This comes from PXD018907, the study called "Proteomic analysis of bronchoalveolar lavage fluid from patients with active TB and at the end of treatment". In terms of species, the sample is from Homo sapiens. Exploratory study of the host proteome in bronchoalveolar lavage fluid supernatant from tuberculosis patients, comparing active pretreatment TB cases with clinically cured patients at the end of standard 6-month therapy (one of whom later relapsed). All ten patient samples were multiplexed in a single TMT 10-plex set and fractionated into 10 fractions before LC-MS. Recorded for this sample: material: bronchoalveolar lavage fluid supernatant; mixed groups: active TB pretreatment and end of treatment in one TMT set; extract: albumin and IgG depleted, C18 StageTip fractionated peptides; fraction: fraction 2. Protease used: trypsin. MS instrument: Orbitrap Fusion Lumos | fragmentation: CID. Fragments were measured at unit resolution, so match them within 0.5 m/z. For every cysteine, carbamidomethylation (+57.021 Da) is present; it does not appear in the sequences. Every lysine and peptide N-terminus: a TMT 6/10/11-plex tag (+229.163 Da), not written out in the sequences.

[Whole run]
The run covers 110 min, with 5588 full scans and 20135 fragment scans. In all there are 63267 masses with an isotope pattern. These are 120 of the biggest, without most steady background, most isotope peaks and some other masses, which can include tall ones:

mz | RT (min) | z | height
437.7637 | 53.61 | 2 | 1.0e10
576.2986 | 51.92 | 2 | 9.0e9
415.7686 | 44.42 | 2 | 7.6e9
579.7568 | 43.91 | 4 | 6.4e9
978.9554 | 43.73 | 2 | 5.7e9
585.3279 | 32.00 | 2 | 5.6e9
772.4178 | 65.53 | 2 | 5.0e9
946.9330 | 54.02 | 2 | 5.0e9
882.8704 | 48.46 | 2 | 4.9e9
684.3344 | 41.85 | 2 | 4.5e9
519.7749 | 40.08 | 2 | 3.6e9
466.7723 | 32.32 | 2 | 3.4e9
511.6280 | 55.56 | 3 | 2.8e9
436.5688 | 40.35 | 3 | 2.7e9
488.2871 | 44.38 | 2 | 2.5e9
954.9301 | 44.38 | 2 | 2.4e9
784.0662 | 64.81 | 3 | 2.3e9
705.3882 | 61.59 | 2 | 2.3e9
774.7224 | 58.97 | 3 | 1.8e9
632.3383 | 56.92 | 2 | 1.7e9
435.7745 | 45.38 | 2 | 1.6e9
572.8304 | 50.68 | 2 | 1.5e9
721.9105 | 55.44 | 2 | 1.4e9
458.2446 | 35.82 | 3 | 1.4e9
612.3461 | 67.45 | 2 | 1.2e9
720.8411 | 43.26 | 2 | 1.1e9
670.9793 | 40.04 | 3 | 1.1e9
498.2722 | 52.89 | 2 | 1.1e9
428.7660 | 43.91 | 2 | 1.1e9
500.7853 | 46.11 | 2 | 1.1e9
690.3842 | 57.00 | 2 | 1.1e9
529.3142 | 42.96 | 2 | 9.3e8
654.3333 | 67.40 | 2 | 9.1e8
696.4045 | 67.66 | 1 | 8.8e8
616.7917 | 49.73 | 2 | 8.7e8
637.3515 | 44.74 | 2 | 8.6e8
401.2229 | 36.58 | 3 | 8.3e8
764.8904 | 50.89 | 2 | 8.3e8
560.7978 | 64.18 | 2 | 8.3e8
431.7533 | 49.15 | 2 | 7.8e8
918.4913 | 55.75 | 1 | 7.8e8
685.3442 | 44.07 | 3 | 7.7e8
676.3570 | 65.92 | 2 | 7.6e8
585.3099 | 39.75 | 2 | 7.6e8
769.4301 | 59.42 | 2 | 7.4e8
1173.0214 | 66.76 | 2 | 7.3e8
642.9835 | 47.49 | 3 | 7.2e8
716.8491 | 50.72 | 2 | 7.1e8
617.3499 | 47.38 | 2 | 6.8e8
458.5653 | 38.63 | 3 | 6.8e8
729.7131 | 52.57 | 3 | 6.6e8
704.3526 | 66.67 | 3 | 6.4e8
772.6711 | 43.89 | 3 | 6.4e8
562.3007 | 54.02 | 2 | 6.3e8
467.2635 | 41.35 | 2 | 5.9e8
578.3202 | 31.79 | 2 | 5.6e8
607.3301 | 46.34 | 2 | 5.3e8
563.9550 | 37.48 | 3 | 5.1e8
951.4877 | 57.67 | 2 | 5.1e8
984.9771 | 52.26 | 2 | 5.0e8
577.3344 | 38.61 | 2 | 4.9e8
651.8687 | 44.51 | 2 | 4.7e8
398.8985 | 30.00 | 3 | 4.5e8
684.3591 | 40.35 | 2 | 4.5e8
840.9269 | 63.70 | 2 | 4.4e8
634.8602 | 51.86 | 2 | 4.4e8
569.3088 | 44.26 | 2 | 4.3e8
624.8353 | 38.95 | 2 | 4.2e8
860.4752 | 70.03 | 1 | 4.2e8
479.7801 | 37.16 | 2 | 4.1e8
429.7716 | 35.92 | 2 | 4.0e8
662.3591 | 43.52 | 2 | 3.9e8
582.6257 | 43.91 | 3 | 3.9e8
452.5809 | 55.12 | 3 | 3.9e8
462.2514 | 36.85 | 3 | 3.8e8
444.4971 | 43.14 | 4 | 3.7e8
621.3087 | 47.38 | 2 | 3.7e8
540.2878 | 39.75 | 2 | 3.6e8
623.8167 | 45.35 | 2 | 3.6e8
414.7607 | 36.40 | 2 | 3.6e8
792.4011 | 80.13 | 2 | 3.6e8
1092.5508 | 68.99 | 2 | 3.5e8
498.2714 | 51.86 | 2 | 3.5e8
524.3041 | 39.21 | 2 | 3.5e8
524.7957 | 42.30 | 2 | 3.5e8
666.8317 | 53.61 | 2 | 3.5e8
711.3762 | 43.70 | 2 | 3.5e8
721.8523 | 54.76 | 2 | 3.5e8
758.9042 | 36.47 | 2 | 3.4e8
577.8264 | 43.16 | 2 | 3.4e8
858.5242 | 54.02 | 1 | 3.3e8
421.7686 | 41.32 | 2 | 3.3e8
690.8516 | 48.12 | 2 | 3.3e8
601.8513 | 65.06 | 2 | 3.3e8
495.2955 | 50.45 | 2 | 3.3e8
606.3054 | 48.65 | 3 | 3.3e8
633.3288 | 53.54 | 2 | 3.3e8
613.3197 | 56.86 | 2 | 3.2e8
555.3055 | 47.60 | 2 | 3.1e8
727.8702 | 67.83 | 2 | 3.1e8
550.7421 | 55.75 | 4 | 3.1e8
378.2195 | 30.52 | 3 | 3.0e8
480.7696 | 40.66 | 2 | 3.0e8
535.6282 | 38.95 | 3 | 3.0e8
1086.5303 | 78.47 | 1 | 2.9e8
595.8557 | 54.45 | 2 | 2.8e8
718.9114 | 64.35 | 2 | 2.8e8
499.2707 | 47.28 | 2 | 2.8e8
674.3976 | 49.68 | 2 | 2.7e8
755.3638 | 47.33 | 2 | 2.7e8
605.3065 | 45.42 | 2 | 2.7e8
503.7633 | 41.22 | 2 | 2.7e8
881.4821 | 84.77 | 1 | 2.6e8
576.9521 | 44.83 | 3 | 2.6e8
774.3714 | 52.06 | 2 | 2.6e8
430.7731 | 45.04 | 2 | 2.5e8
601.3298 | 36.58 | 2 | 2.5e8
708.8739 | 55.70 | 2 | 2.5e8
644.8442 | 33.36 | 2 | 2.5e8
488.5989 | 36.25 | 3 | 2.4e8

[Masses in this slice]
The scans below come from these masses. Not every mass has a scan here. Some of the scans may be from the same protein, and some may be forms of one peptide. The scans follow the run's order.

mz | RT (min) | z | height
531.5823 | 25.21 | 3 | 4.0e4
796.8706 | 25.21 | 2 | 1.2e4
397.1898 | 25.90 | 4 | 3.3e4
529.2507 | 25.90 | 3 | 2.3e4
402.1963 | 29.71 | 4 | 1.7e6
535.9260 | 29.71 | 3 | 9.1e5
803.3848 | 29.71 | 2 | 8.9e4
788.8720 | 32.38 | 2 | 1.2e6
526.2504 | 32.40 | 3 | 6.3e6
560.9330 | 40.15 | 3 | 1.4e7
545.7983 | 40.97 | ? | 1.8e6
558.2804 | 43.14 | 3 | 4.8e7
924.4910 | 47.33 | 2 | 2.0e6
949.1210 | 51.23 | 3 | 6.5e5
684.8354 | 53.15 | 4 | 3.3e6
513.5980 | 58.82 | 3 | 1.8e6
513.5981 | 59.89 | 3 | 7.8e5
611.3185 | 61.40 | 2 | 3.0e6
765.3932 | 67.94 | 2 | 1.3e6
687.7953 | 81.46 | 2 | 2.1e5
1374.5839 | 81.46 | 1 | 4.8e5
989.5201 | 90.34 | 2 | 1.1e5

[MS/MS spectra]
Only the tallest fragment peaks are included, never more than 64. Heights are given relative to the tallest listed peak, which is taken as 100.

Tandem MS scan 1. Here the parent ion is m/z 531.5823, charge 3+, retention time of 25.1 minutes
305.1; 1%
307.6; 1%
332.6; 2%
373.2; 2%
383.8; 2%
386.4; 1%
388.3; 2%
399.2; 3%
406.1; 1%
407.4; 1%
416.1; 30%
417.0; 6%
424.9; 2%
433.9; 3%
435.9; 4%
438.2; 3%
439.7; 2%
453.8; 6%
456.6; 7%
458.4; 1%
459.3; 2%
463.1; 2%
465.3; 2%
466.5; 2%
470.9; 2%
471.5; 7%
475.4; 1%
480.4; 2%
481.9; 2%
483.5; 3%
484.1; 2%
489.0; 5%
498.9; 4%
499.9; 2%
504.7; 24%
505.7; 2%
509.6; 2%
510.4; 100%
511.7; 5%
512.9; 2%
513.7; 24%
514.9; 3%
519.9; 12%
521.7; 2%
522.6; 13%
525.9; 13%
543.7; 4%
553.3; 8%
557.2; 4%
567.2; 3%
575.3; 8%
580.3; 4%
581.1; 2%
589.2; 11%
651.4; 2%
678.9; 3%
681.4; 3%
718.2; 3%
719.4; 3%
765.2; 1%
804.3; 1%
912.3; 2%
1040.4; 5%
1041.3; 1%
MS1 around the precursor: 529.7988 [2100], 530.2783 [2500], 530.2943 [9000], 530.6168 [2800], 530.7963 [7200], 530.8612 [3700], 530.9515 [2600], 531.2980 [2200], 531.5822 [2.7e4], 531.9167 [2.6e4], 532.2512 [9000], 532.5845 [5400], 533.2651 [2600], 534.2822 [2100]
Annotation: 399.2 is y4-NH3 | 416.1 is y4 | 417.0 is y4+i | 525.9 is p-H2O(3+) | 553.3 is y5 | 589.2 is b7(2+) | 651.4 is b3 | 681.4 is y6 | 1040.4 is b6 | 1041.3 is b6+i
Assignment: YEENM[Oxidation]QHPGSR (very strong)
Source protein: Mucin-16 (MUC16, Q8WXI7)

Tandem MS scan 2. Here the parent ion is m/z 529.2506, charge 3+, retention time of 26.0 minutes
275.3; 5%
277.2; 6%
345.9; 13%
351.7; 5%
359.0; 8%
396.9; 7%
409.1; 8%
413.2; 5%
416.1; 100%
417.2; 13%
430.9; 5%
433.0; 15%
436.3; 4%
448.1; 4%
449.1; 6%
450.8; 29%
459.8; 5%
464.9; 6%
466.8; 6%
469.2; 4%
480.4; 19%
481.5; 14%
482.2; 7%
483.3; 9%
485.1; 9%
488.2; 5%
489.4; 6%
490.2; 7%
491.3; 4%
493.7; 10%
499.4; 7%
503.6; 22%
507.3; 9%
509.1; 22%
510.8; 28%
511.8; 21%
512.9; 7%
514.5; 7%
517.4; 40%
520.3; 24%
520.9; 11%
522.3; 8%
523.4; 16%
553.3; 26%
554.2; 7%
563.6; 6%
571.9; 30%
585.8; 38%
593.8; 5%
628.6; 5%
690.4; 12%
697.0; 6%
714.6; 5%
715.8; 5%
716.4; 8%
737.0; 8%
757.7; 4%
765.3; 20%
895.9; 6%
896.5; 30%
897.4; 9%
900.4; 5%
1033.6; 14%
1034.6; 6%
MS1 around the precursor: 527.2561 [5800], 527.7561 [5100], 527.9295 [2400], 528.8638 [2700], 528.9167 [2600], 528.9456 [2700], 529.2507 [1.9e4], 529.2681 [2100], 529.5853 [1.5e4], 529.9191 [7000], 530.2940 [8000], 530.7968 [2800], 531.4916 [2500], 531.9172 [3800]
Annotation: 277.2 is y5(2+) | 345.9 is y6(2+) | 416.1 is y4 | 417.2 is y4+i | 517.4 is b6(2+) | 522.3 is b2 | 523.4 is p-H2O(3+) | 553.3 is y5 | 554.2 is y5+i | 585.8 is b7(2+) | 690.4 is y6 | 765.3 is b4 | 896.5 is b5 | 897.4 is b5+i | 1033.6 is b6 | 1034.6 is b6+i
Assignment: YEENMHHPGSR (very strong)
Source protein: Mucin-16 (MUC16, Q8WXI7)

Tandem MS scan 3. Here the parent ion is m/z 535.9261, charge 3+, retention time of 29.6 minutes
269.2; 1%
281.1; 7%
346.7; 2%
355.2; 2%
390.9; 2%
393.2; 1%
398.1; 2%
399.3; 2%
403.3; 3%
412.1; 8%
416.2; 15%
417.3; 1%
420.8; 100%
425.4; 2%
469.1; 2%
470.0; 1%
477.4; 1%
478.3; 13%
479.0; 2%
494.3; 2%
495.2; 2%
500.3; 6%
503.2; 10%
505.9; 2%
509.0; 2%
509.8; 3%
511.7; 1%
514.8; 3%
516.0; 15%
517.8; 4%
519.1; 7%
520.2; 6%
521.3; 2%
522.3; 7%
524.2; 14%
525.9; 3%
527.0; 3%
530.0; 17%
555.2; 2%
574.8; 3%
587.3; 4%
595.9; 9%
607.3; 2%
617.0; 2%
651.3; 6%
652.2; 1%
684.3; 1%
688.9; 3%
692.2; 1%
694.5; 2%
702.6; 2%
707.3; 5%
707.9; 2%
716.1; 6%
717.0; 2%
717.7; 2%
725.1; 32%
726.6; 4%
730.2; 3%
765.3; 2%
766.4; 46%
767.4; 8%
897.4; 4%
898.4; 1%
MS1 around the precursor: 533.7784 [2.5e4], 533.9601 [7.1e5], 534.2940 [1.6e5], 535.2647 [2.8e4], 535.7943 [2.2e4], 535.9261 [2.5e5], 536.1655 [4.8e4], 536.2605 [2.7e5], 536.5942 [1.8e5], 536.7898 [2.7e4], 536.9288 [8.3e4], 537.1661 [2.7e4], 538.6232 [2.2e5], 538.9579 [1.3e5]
Annotation: 355.2 is y6(2+) | 416.2 is y4 | 417.3 is y4+i | 420.8 is y7(2+) | 478.3 is y8(2+) | 517.8 is b6(2+) | 522.3 is b2 | 530.0 is p-H2O(3+) | 555.2 is y5-NH3 | 595.9 is b7(2+) | 607.3 is y10(2+) | 651.3 is b3 | 652.2 is b3+i | 766.4 is b4 | 767.4 is b4+i | 897.4 is b5 | 898.4 is b5+i
Assignment: YEEDMHRPGSR (very strong)
Source protein: Mucin-16 (MUC16, Q8WXI7)

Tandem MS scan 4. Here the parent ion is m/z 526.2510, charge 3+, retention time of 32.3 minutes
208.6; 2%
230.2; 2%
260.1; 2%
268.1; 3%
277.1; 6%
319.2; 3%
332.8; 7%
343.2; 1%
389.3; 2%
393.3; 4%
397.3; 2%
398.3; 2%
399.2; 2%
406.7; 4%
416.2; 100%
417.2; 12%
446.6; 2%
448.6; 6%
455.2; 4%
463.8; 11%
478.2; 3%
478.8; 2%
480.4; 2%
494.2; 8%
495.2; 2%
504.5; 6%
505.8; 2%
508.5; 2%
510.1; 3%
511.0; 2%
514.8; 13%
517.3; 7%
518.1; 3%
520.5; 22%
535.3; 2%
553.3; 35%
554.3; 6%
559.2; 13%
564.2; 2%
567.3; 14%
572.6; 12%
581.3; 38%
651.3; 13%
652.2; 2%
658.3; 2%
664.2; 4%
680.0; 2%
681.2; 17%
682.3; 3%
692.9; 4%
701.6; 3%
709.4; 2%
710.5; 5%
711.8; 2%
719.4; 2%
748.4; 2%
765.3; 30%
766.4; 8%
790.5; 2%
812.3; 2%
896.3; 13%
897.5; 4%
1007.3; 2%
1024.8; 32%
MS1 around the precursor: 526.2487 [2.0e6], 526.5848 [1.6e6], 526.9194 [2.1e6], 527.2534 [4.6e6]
Compared with scan 1, the neutral mass is about 15.99 Da lighter. Recurring here: scan 1's b3, y4, y5 and y6. Moved by the same mass, divided by the ion's charge: that scan's b7(2+) to 581.3.
Annotation: 268.1 is y5-H2O(2+) | 277.1 is y5(2+) | 319.2 is y3 | 393.3 is b1 | 406.7 is y7(2+) | 416.2 is y4 | 417.2 is y4+i | 448.6 is b5(2+) | 463.8 is y8(2+) | 494.2 is a2 | 520.5 is p-H2O(3+) | 553.3 is y5 | 554.3 is y5+i | 572.6 is b7-H2O(2+) or b7-NH3(2+) | 581.3 is b7(2+) | 651.3 is b3 | 652.2 is b3+i | 681.2 is y6 | 682.3 is y6+i | 765.3 is b4 | 766.4 is b4+i | 812.3 is y7 | 896.3 is b5 | 897.5 is b5+i
Assignment: YEENMQHPGSR (very strong)
Source protein: Mucin-16 (MUC16, Q8WXI7)

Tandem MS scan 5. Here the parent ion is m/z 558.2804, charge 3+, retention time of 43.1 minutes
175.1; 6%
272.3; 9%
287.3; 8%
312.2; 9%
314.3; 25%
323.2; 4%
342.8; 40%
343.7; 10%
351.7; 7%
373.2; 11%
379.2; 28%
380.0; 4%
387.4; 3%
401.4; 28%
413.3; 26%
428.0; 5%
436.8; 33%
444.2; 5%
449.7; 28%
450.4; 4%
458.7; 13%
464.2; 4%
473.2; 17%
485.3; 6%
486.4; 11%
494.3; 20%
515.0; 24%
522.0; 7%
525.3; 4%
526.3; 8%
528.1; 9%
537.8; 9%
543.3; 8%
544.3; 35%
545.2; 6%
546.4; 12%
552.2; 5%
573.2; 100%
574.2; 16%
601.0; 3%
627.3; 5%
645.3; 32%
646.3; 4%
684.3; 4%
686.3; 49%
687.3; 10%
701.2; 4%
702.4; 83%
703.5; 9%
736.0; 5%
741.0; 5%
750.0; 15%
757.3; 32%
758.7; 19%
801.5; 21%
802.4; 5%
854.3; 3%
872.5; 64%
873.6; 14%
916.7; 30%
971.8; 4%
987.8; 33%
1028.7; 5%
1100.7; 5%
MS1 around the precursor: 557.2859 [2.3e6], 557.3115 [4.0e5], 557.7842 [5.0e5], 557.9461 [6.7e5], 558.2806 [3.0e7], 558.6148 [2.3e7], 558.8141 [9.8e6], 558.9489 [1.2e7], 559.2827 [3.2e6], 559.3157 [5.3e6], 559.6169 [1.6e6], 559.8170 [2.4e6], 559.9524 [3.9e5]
Annotation: 175.1 is y1 | 287.3 is y4(2+) | 312.2 is y2 | 379.2 is y6(2+) | 401.4 is b7(2+) | 413.3 is y3 | 436.8 is y7(2+) | 449.7 is b8-H2O(2+) | 458.7 is b8(2+) | 473.2 is b3 | 485.3 is b9-H2O(2+) | 486.4 is y8(2+) | 494.3 is b9(2+) | 515.0 is y9(2+) | 526.3 is b4-H2O | 544.3 is b4 | 545.2 is b4+i | 573.2 is y4 | 574.2 is y4+i | 601.0 is y11(2+) | 645.3 is b5 | 646.3 is b5+i | 684.3 is b6-H2O | 686.3 is y5 | 687.3 is y5+i | 702.4 is b6 | 703.5 is b6+i | 741.0 is b13-H2O(2+) | 750.0 is b13(2+) | 757.3 is y6 | 801.5 is b7 | 802.4 is b7+i | 872.5 is y7 | 873.6 is y7+i | 1100.7 is b10
Assignment: DGAATGVDAICTHR (very strong)
Source protein: Mucin-16 (MUC16, Q8WXI7)

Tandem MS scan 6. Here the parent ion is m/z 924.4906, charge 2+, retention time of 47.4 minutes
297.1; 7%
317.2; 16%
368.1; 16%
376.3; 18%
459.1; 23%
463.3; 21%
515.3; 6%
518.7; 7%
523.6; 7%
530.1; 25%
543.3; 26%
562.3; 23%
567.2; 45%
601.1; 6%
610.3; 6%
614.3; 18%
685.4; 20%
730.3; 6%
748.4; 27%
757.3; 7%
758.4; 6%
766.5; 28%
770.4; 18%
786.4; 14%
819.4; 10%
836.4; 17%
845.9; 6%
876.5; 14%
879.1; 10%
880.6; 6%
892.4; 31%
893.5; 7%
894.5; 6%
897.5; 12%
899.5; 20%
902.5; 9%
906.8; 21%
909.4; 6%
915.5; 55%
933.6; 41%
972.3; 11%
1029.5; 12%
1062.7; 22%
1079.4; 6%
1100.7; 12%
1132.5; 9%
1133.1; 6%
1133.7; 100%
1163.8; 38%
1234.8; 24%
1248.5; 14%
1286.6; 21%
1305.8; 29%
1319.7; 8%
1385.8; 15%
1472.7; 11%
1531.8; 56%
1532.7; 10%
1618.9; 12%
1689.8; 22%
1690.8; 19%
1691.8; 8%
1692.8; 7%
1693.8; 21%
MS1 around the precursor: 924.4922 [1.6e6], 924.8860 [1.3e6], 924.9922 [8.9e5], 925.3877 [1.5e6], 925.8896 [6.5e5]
Annotation: 317.2 is b1 | 376.3 is y1 | 463.3 is y2 | 515.3 is a3 | 543.3 is b3 | 562.3 is y3 | 614.3 is b4 | 685.4 is b5 | 730.3 is y5-H2O | 748.4 is y5 | 757.3 is y14-H2O(2+) | 766.5 is y14(2+) | 786.4 is b6 | 819.4 is y6 | 876.5 is y7 | 897.5 is b7-H2O | 933.6 is y8 | 972.3 is b8 | 1029.5 is b9 | 1062.7 is y9 | 1100.7 is b10 | 1163.8 is y10 | 1234.8 is y11 | 1286.6 is b12 | 1305.8 is y12 | 1385.8 is b13 | 1472.7 is b14 | 1531.8 is y14 | 1532.7 is y14+i
Assignment: SPEAATEGGAGEVSK (very strong)
Source protein: Rho GTPase-activating protein 30 (ARHGAP30, Q7Z6I6)

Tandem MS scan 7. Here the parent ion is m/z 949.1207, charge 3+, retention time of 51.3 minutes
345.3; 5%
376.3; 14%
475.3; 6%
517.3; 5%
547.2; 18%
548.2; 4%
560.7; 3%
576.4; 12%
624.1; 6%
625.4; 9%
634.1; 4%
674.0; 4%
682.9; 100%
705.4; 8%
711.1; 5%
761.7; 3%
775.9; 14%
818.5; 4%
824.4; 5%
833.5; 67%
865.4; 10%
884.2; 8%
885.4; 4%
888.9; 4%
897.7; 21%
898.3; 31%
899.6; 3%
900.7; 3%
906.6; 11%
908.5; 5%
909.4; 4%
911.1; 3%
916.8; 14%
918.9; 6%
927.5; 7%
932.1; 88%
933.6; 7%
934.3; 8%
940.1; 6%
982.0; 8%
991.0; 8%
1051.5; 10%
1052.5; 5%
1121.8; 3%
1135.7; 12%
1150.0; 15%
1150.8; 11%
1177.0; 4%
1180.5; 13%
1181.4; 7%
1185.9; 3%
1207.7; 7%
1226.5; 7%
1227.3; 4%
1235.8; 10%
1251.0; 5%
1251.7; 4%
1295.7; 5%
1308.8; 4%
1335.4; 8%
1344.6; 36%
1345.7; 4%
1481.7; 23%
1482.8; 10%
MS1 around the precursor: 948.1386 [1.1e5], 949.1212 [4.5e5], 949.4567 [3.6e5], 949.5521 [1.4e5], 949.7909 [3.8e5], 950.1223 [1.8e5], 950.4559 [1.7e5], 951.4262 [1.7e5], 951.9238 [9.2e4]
Annotation: 345.3 is b1 | 376.3 is y1 | 475.3 is y2 | 547.2 is b3 | 548.2 is b3+i | 576.4 is y3 | 625.4 is b7(2+) | 682.9 is b8(2+) | 705.4 is y4 | 775.9 is b10(2+) | 833.5 is b11(2+) | 865.4 is y5 | 888.9 is b12-H2O(2+) | 898.3 is b12(2+) | 982.0 is b14-H2O(2+) | 991.0 is b14(2+) | 1051.5 is y7 | 1052.5 is y7+i | 1135.7 is b16(2+) | 1150.0 is y16(2+) | 1177.0 is b17-H2O(2+) | 1180.5 is y8 | 1181.4 is y8+i | 1207.7 is y17(2+) | 1226.5 is b18-H2O(2+) | 1235.8 is b18(2+) | 1251.0 is y18(2+) | 1295.7 is y9 | 1481.7 is y11 | 1482.8 is y11+i
Assignment: DSDKESEDGEDEVSCETVK (very strong)
Source protein: Regulator of microtubule dynamics protein 3 (RMDN3, Q96TC7)

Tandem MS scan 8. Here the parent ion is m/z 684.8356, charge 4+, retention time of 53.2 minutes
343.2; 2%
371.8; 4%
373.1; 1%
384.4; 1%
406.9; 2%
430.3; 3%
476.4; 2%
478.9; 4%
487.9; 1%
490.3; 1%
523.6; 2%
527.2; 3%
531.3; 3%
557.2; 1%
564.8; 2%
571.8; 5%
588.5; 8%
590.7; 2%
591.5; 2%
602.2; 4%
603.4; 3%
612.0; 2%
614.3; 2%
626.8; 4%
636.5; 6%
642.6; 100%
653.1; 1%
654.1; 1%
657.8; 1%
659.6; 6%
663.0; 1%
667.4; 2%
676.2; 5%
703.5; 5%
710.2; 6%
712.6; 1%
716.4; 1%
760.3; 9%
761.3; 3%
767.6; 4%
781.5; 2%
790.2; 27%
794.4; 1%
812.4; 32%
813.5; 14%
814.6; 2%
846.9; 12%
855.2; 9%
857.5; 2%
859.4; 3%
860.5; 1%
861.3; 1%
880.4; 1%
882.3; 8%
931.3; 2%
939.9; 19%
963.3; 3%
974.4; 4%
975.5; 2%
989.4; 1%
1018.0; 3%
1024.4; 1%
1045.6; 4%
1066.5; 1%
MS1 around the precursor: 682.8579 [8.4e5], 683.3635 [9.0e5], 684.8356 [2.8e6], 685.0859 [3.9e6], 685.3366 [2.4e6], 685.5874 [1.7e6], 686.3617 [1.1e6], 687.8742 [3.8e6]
Annotation: 531.3 is b3 | 590.7 is y11(2+) | 602.2 is b4 | 642.6 is b16(3+) | 703.5 is b5 | 760.3 is b6 | 761.3 is b6+i | 790.2 is y14(2+) | 812.4 is y8 | 813.5 is y8+i | 846.9 is y15(2+) | 855.2 is b23(3+) | 859.4 is b7 | 860.5 is b7+i | 939.9 is y17(2+) | 974.4 is b8 | 975.5 is b8+i | 1045.6 is b9
Assignment: DGEATGVDAICTHRPDPTGPGLDR (very strong)
Source protein: Mucin-16 (MUC16, Q8WXI7)

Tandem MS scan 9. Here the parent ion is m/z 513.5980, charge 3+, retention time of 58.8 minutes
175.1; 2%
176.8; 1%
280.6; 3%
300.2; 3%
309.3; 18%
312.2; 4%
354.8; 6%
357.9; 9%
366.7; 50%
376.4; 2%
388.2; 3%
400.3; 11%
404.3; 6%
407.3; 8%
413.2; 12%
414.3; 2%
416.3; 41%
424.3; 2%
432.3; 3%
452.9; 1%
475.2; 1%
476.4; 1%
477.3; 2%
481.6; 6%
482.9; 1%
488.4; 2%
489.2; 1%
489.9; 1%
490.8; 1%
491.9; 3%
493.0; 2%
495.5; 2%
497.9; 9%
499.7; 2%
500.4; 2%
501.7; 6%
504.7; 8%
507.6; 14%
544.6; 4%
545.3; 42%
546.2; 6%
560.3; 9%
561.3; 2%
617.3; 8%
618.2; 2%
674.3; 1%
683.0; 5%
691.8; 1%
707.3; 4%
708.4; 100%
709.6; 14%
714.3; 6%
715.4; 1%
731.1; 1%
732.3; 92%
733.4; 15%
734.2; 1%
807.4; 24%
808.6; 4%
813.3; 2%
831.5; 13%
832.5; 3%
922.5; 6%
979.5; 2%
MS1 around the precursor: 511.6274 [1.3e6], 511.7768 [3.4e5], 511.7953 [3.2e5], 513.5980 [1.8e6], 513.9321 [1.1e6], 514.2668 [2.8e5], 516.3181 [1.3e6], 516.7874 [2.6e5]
Annotation: 175.1 is y1 | 280.6 is y4(2+) | 300.2 is y5-H2O(2+) | 309.3 is y5(2+) | 312.2 is y2 | 357.9 is y6-H2O(2+) | 366.7 is y6(2+) | 407.3 is y7-H2O(2+) | 413.2 is y3 | 416.3 is y7(2+) | 432.3 is b2 | 497.9 is y8(2+) | 507.6 is p-H2O(3+) | 545.3 is b3 | 546.2 is b3+i | 560.3 is y4 | 561.3 is y4+i | 617.3 is y5 | 618.2 is y5+i | 683.0 is b10(2+) | 708.4 is b4 | 709.6 is b4+i | 714.3 is y6-H2O | 715.4 is y6-H2O+i | 732.3 is y6 | 733.4 is y6+i | 807.4 is b5 | 831.5 is y7 | 832.5 is y7+i | 922.5 is b6 | 979.5 is b7
Assignment: DSLYVN[Deamidated]GFTHR (very strong)
Source protein: Mucin-16 (MUC16, Q8WXI7)

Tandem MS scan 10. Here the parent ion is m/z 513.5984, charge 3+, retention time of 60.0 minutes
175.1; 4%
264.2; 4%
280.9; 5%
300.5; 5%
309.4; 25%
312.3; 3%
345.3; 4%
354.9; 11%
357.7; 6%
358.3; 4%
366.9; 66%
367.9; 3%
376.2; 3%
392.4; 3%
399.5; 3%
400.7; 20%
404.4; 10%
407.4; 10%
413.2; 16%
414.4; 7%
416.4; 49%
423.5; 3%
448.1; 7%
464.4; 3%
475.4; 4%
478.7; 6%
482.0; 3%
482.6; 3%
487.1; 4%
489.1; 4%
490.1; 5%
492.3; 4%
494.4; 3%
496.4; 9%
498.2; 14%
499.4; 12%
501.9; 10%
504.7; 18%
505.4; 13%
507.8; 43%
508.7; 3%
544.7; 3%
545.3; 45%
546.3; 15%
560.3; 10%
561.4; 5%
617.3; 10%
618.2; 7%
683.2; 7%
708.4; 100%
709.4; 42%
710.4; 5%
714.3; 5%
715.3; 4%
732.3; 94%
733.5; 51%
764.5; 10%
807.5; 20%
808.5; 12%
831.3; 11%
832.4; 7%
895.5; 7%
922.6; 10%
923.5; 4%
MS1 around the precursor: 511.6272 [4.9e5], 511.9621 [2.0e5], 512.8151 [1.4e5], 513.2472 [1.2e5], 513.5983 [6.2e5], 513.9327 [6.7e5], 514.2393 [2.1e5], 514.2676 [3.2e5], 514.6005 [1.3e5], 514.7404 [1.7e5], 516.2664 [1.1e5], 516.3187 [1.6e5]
Same precursor as scan 9. Recurring here: that scan's y4, y5, y5(2+), y6, y6(2+), y7, y7(2+) and y8(2+).
Annotation: 175.1 is y1 | 309.4 is y5(2+) | 345.3 is b1 | 354.9 is b4(2+) | 366.9 is y6(2+) | 404.4 is b5(2+) | 407.4 is y7-H2O(2+) | 413.2 is y3 | 416.4 is y7(2+) | 498.2 is y8(2+) | 507.8 is p-H2O(3+) | 545.3 is b3 | 546.3 is b3+i | 560.3 is y4 | 561.4 is y4+i | 617.3 is y5 | 708.4 is b4 | 709.4 is b4+i | 714.3 is y6-H2O | 732.3 is y6 | 733.5 is y6+i | 807.5 is b5 | 808.5 is b5+i | 831.3 is y7 | 832.4 is y7+i | 922.6 is b6 | 923.5 is b6+i
Assignment: DSLYVN[Deamidated]GFTHR (very strong)
Source protein: Mucin-16 (MUC16, Q8WXI7)

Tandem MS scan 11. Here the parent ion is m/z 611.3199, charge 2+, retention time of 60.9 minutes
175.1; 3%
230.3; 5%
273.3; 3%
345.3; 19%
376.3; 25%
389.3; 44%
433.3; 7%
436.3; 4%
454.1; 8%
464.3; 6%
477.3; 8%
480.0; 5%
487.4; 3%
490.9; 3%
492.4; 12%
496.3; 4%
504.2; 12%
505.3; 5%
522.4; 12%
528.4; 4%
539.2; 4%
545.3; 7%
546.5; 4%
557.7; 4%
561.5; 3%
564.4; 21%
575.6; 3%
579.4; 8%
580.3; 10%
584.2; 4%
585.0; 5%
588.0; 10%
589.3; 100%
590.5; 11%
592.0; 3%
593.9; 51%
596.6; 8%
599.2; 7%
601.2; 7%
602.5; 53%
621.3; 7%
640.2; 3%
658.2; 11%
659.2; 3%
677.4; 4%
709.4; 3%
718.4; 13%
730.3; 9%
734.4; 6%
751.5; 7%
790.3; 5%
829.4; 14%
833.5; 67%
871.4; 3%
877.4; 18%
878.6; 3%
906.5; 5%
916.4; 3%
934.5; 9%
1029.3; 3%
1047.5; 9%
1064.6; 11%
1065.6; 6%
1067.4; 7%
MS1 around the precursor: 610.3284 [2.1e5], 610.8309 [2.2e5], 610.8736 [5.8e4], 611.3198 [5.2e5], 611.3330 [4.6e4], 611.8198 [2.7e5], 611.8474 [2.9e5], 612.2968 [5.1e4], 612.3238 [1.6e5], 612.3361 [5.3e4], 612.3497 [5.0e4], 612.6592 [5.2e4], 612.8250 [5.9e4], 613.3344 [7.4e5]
Annotation: 175.1 is y1 | 345.3 is b1 | 389.3 is y3 | 464.3 is a2 | 487.4 is y4-NH3 | 492.4 is b2 | 504.2 is y4 | 505.3 is y4+i | 589.3 is b3 | 590.5 is b3+i | 602.5 is p-H2O(2+) | 718.4 is b4 | 730.3 is y6 | 833.5 is b5 | 877.4 is y7 | 878.6 is y7+i | 906.5 is a6 | 916.4 is b6-H2O | 934.5 is b6 | 1047.5 is b7
Assignment: DFPEDTLR (very strong)
Source protein: Prominin-1 (PROM1, O43490)

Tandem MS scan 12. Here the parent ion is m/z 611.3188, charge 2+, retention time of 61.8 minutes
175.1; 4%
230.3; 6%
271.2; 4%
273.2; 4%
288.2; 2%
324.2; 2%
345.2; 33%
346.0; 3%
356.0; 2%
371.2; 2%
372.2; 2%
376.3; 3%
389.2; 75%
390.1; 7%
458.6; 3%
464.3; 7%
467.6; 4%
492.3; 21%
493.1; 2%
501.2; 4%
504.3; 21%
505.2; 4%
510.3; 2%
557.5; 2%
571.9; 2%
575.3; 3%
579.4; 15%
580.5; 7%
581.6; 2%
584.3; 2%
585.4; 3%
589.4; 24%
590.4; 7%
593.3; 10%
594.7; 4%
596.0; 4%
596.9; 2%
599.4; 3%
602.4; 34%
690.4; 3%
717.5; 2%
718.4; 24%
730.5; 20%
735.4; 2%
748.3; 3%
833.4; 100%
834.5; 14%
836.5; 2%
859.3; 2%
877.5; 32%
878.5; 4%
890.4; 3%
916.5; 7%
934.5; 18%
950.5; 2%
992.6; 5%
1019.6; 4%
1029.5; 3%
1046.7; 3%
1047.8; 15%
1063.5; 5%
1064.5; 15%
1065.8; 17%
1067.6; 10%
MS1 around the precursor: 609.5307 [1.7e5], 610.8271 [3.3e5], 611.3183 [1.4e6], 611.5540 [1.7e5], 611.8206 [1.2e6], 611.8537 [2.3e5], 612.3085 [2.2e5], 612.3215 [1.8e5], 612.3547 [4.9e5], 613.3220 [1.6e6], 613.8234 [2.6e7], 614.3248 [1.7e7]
Same precursor as scan 11. Shared peaks include scan 11's b4, b5, b6, y1, y3, y4, y6 and y7.
Annotation: 175.1 is y1 | 271.2 is y2-NH3 | 288.2 is y2 | 345.2 is b1 | 371.2 is y3-H2O | 372.2 is y3-NH3 | 389.2 is y3 | 390.1 is y3+i | 464.3 is a2 | 492.3 is b2 | 493.1 is b2+i | 504.3 is y4 | 505.2 is y4+i | 589.4 is b3 | 590.4 is b3+i | 602.4 is p-H2O(2+) | 690.4 is a4 | 718.4 is b4 | 730.5 is y6 | 833.4 is b5 | 834.5 is b5+i | 877.5 is y7 | 878.5 is y7+i | 916.5 is b6-H2O | 934.5 is b6 | 1029.5 is b7-H2O
Assignment: DFPEDTLR (very strong)
Source protein: Prominin-1 (PROM1, O43490)

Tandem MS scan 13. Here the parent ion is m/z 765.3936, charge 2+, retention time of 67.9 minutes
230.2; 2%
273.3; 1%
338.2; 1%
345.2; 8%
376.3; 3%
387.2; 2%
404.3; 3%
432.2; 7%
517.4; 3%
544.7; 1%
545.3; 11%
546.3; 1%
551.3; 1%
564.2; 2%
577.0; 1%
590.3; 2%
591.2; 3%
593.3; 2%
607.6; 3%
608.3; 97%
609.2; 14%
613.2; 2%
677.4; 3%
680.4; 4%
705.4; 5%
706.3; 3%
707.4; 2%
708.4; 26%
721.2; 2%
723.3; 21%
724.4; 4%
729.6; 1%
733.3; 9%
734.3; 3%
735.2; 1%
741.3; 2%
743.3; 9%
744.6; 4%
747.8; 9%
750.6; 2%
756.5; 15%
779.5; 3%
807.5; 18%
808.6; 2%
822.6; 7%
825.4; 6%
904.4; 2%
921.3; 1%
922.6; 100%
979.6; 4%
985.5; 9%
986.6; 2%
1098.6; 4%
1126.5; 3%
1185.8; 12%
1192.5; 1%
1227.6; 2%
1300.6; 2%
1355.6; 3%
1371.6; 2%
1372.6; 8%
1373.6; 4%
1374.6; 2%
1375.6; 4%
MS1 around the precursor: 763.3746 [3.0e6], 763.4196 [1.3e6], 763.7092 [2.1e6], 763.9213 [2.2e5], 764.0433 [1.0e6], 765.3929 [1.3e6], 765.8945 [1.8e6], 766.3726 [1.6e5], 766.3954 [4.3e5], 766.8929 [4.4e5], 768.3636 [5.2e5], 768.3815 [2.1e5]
Annotation: 345.2 is b1 | 432.2 is b2 | 517.4 is a3 | 545.3 is b3 | 546.3 is b3+i | 590.3 is y5-H2O | 591.2 is y5-NH3 | 608.3 is y5 | 609.2 is y5+i | 680.4 is a4 | 705.4 is y6-H2O | 708.4 is b4 | 723.3 is y6 | 724.4 is y6+i | 756.5 is p-H2O(2+) | 779.5 is a5 | 807.5 is b5 | 808.6 is b5+i | 822.6 is y7 | 922.6 is b6 | 979.6 is b7 | 985.5 is y8 | 986.6 is y8+i | 1126.5 is b8 | 1227.6 is b9 | 1355.6 is b10
Assignment: DSLYVN[Deamidated]GFTQR (very strong)
Source protein: Mucin-16 (MUC16, Q8WXI7)

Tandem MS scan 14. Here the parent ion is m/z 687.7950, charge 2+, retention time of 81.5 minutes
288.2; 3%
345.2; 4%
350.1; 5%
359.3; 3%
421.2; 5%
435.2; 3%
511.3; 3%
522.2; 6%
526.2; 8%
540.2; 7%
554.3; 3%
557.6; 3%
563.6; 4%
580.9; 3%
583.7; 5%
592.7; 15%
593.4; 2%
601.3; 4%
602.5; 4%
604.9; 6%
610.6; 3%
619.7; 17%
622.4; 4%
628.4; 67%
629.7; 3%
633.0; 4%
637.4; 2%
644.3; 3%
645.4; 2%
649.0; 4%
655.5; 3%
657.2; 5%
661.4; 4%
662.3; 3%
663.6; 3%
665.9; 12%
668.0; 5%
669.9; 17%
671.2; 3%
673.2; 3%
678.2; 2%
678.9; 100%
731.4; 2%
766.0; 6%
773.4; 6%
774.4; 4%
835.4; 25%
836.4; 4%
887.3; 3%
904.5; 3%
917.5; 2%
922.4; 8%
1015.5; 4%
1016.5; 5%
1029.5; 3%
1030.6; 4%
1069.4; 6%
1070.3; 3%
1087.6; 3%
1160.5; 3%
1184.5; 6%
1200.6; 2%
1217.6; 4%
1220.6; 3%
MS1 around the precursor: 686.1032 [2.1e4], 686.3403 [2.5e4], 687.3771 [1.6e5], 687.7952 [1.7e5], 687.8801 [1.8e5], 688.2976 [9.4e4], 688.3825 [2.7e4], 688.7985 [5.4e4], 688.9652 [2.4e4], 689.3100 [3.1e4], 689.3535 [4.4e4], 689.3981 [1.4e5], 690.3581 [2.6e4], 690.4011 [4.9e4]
Annotation: 288.2 is y3-H2O | 435.2 is y4-H2O | 522.2 is y5-H2O | 540.2 is y5 | 678.9 is p-H2O(2+) | 835.4 is b5 | 836.4 is b5+i | 922.4 is b6 | 1069.4 is b7 | 1070.3 is b7+i | 1184.5 is b8
Assignment: CSDGWSFDAT (very strong)
Source protein: Hemopexin (HPX, P02790)

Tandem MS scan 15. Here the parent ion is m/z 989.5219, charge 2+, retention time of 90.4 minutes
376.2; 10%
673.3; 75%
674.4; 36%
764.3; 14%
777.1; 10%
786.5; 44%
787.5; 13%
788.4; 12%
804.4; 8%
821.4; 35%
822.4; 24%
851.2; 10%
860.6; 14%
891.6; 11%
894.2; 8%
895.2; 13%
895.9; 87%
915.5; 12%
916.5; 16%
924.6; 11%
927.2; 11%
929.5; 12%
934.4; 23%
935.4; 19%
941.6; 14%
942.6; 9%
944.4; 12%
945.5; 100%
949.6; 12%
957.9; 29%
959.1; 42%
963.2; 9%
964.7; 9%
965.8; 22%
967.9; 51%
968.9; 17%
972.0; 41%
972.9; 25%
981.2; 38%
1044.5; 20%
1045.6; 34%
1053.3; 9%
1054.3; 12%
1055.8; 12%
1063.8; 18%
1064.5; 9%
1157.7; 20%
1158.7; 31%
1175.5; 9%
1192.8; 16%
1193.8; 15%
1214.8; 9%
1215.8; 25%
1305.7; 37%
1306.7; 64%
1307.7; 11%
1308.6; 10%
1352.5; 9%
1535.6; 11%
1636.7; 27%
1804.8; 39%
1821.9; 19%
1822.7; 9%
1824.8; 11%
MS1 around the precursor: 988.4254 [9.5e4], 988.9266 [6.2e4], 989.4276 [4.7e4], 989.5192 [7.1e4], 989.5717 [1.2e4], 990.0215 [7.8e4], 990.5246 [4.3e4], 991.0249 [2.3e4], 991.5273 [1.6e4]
Annotation: 673.3 is b4 | 674.4 is b4+i | 764.3 is y6 | 786.5 is b5 | 787.5 is b5+i | 804.4 is y7-NH3 | 821.4 is y7 | 822.4 is y7+i | 915.5 is b6 | 916.5 is y8-H2O | 934.4 is y8 | 1044.5 is b7 | 1157.7 is b8 | 1214.8 is b9 | 1305.7 is y11
Assignment: LTNDIEELGPYTLDR (strong)
Source protein: Mucin-16 (MUC16, Q8WXI7)

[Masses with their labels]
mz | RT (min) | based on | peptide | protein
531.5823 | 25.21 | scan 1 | YEENM[Oxidation]QHPGSR | MUC16
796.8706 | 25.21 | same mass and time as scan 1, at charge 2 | YEENM[Oxidation]QHPGSR | MUC16
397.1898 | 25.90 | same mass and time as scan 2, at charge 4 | YEENMHHPGSR | MUC16
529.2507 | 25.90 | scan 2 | YEENMHHPGSR | MUC16
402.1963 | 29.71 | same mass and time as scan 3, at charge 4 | YEEDMHRPGSR | MUC16
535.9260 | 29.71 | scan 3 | YEEDMHRPGSR | MUC16
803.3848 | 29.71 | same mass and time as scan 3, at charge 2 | YEEDMHRPGSR | MUC16
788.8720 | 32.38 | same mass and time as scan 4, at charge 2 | YEENMQHPGSR | MUC16
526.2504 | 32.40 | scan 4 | YEENMQHPGSR | MUC16
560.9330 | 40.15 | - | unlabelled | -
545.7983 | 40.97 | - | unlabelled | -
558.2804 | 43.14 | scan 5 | DGAATGVDAICTHR | MUC16
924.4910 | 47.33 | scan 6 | SPEAATEGGAGEVSK | ARHGAP30
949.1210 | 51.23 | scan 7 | DSDKESEDGEDEVSCETVK | RMDN3
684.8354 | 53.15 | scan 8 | DGEATGVDAICTHRPDPTGPGLDR | MUC16
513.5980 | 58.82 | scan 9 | DSLYVN[Deamidated]GFTHR | MUC16
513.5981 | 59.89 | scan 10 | DSLYVN[Deamidated]GFTHR | MUC16
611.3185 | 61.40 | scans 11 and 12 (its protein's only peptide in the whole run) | DFPEDTLR | PROM1 (rests on one peptide)
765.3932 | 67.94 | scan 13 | DSLYVN[Deamidated]GFTQR | MUC16
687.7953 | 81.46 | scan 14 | CSDGWSFDAT | HPX
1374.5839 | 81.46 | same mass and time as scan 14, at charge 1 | CSDGWSFDAT | HPX
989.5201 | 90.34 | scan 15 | LTNDIEELGPYTLDR | MUC16

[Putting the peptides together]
- Scans 1, 2, 3, 4, 5, 8, 9, 10, 13 and 15: 8 peptides of Mucin-16 (MUC16, Q8WXI7). These scans cover residues 12292-12305, 12325-12339, 12557-12567, 13277-13287, 13492-13502, 13648-13658, 13852-13875 and 13900-13910 of its 14507 residues.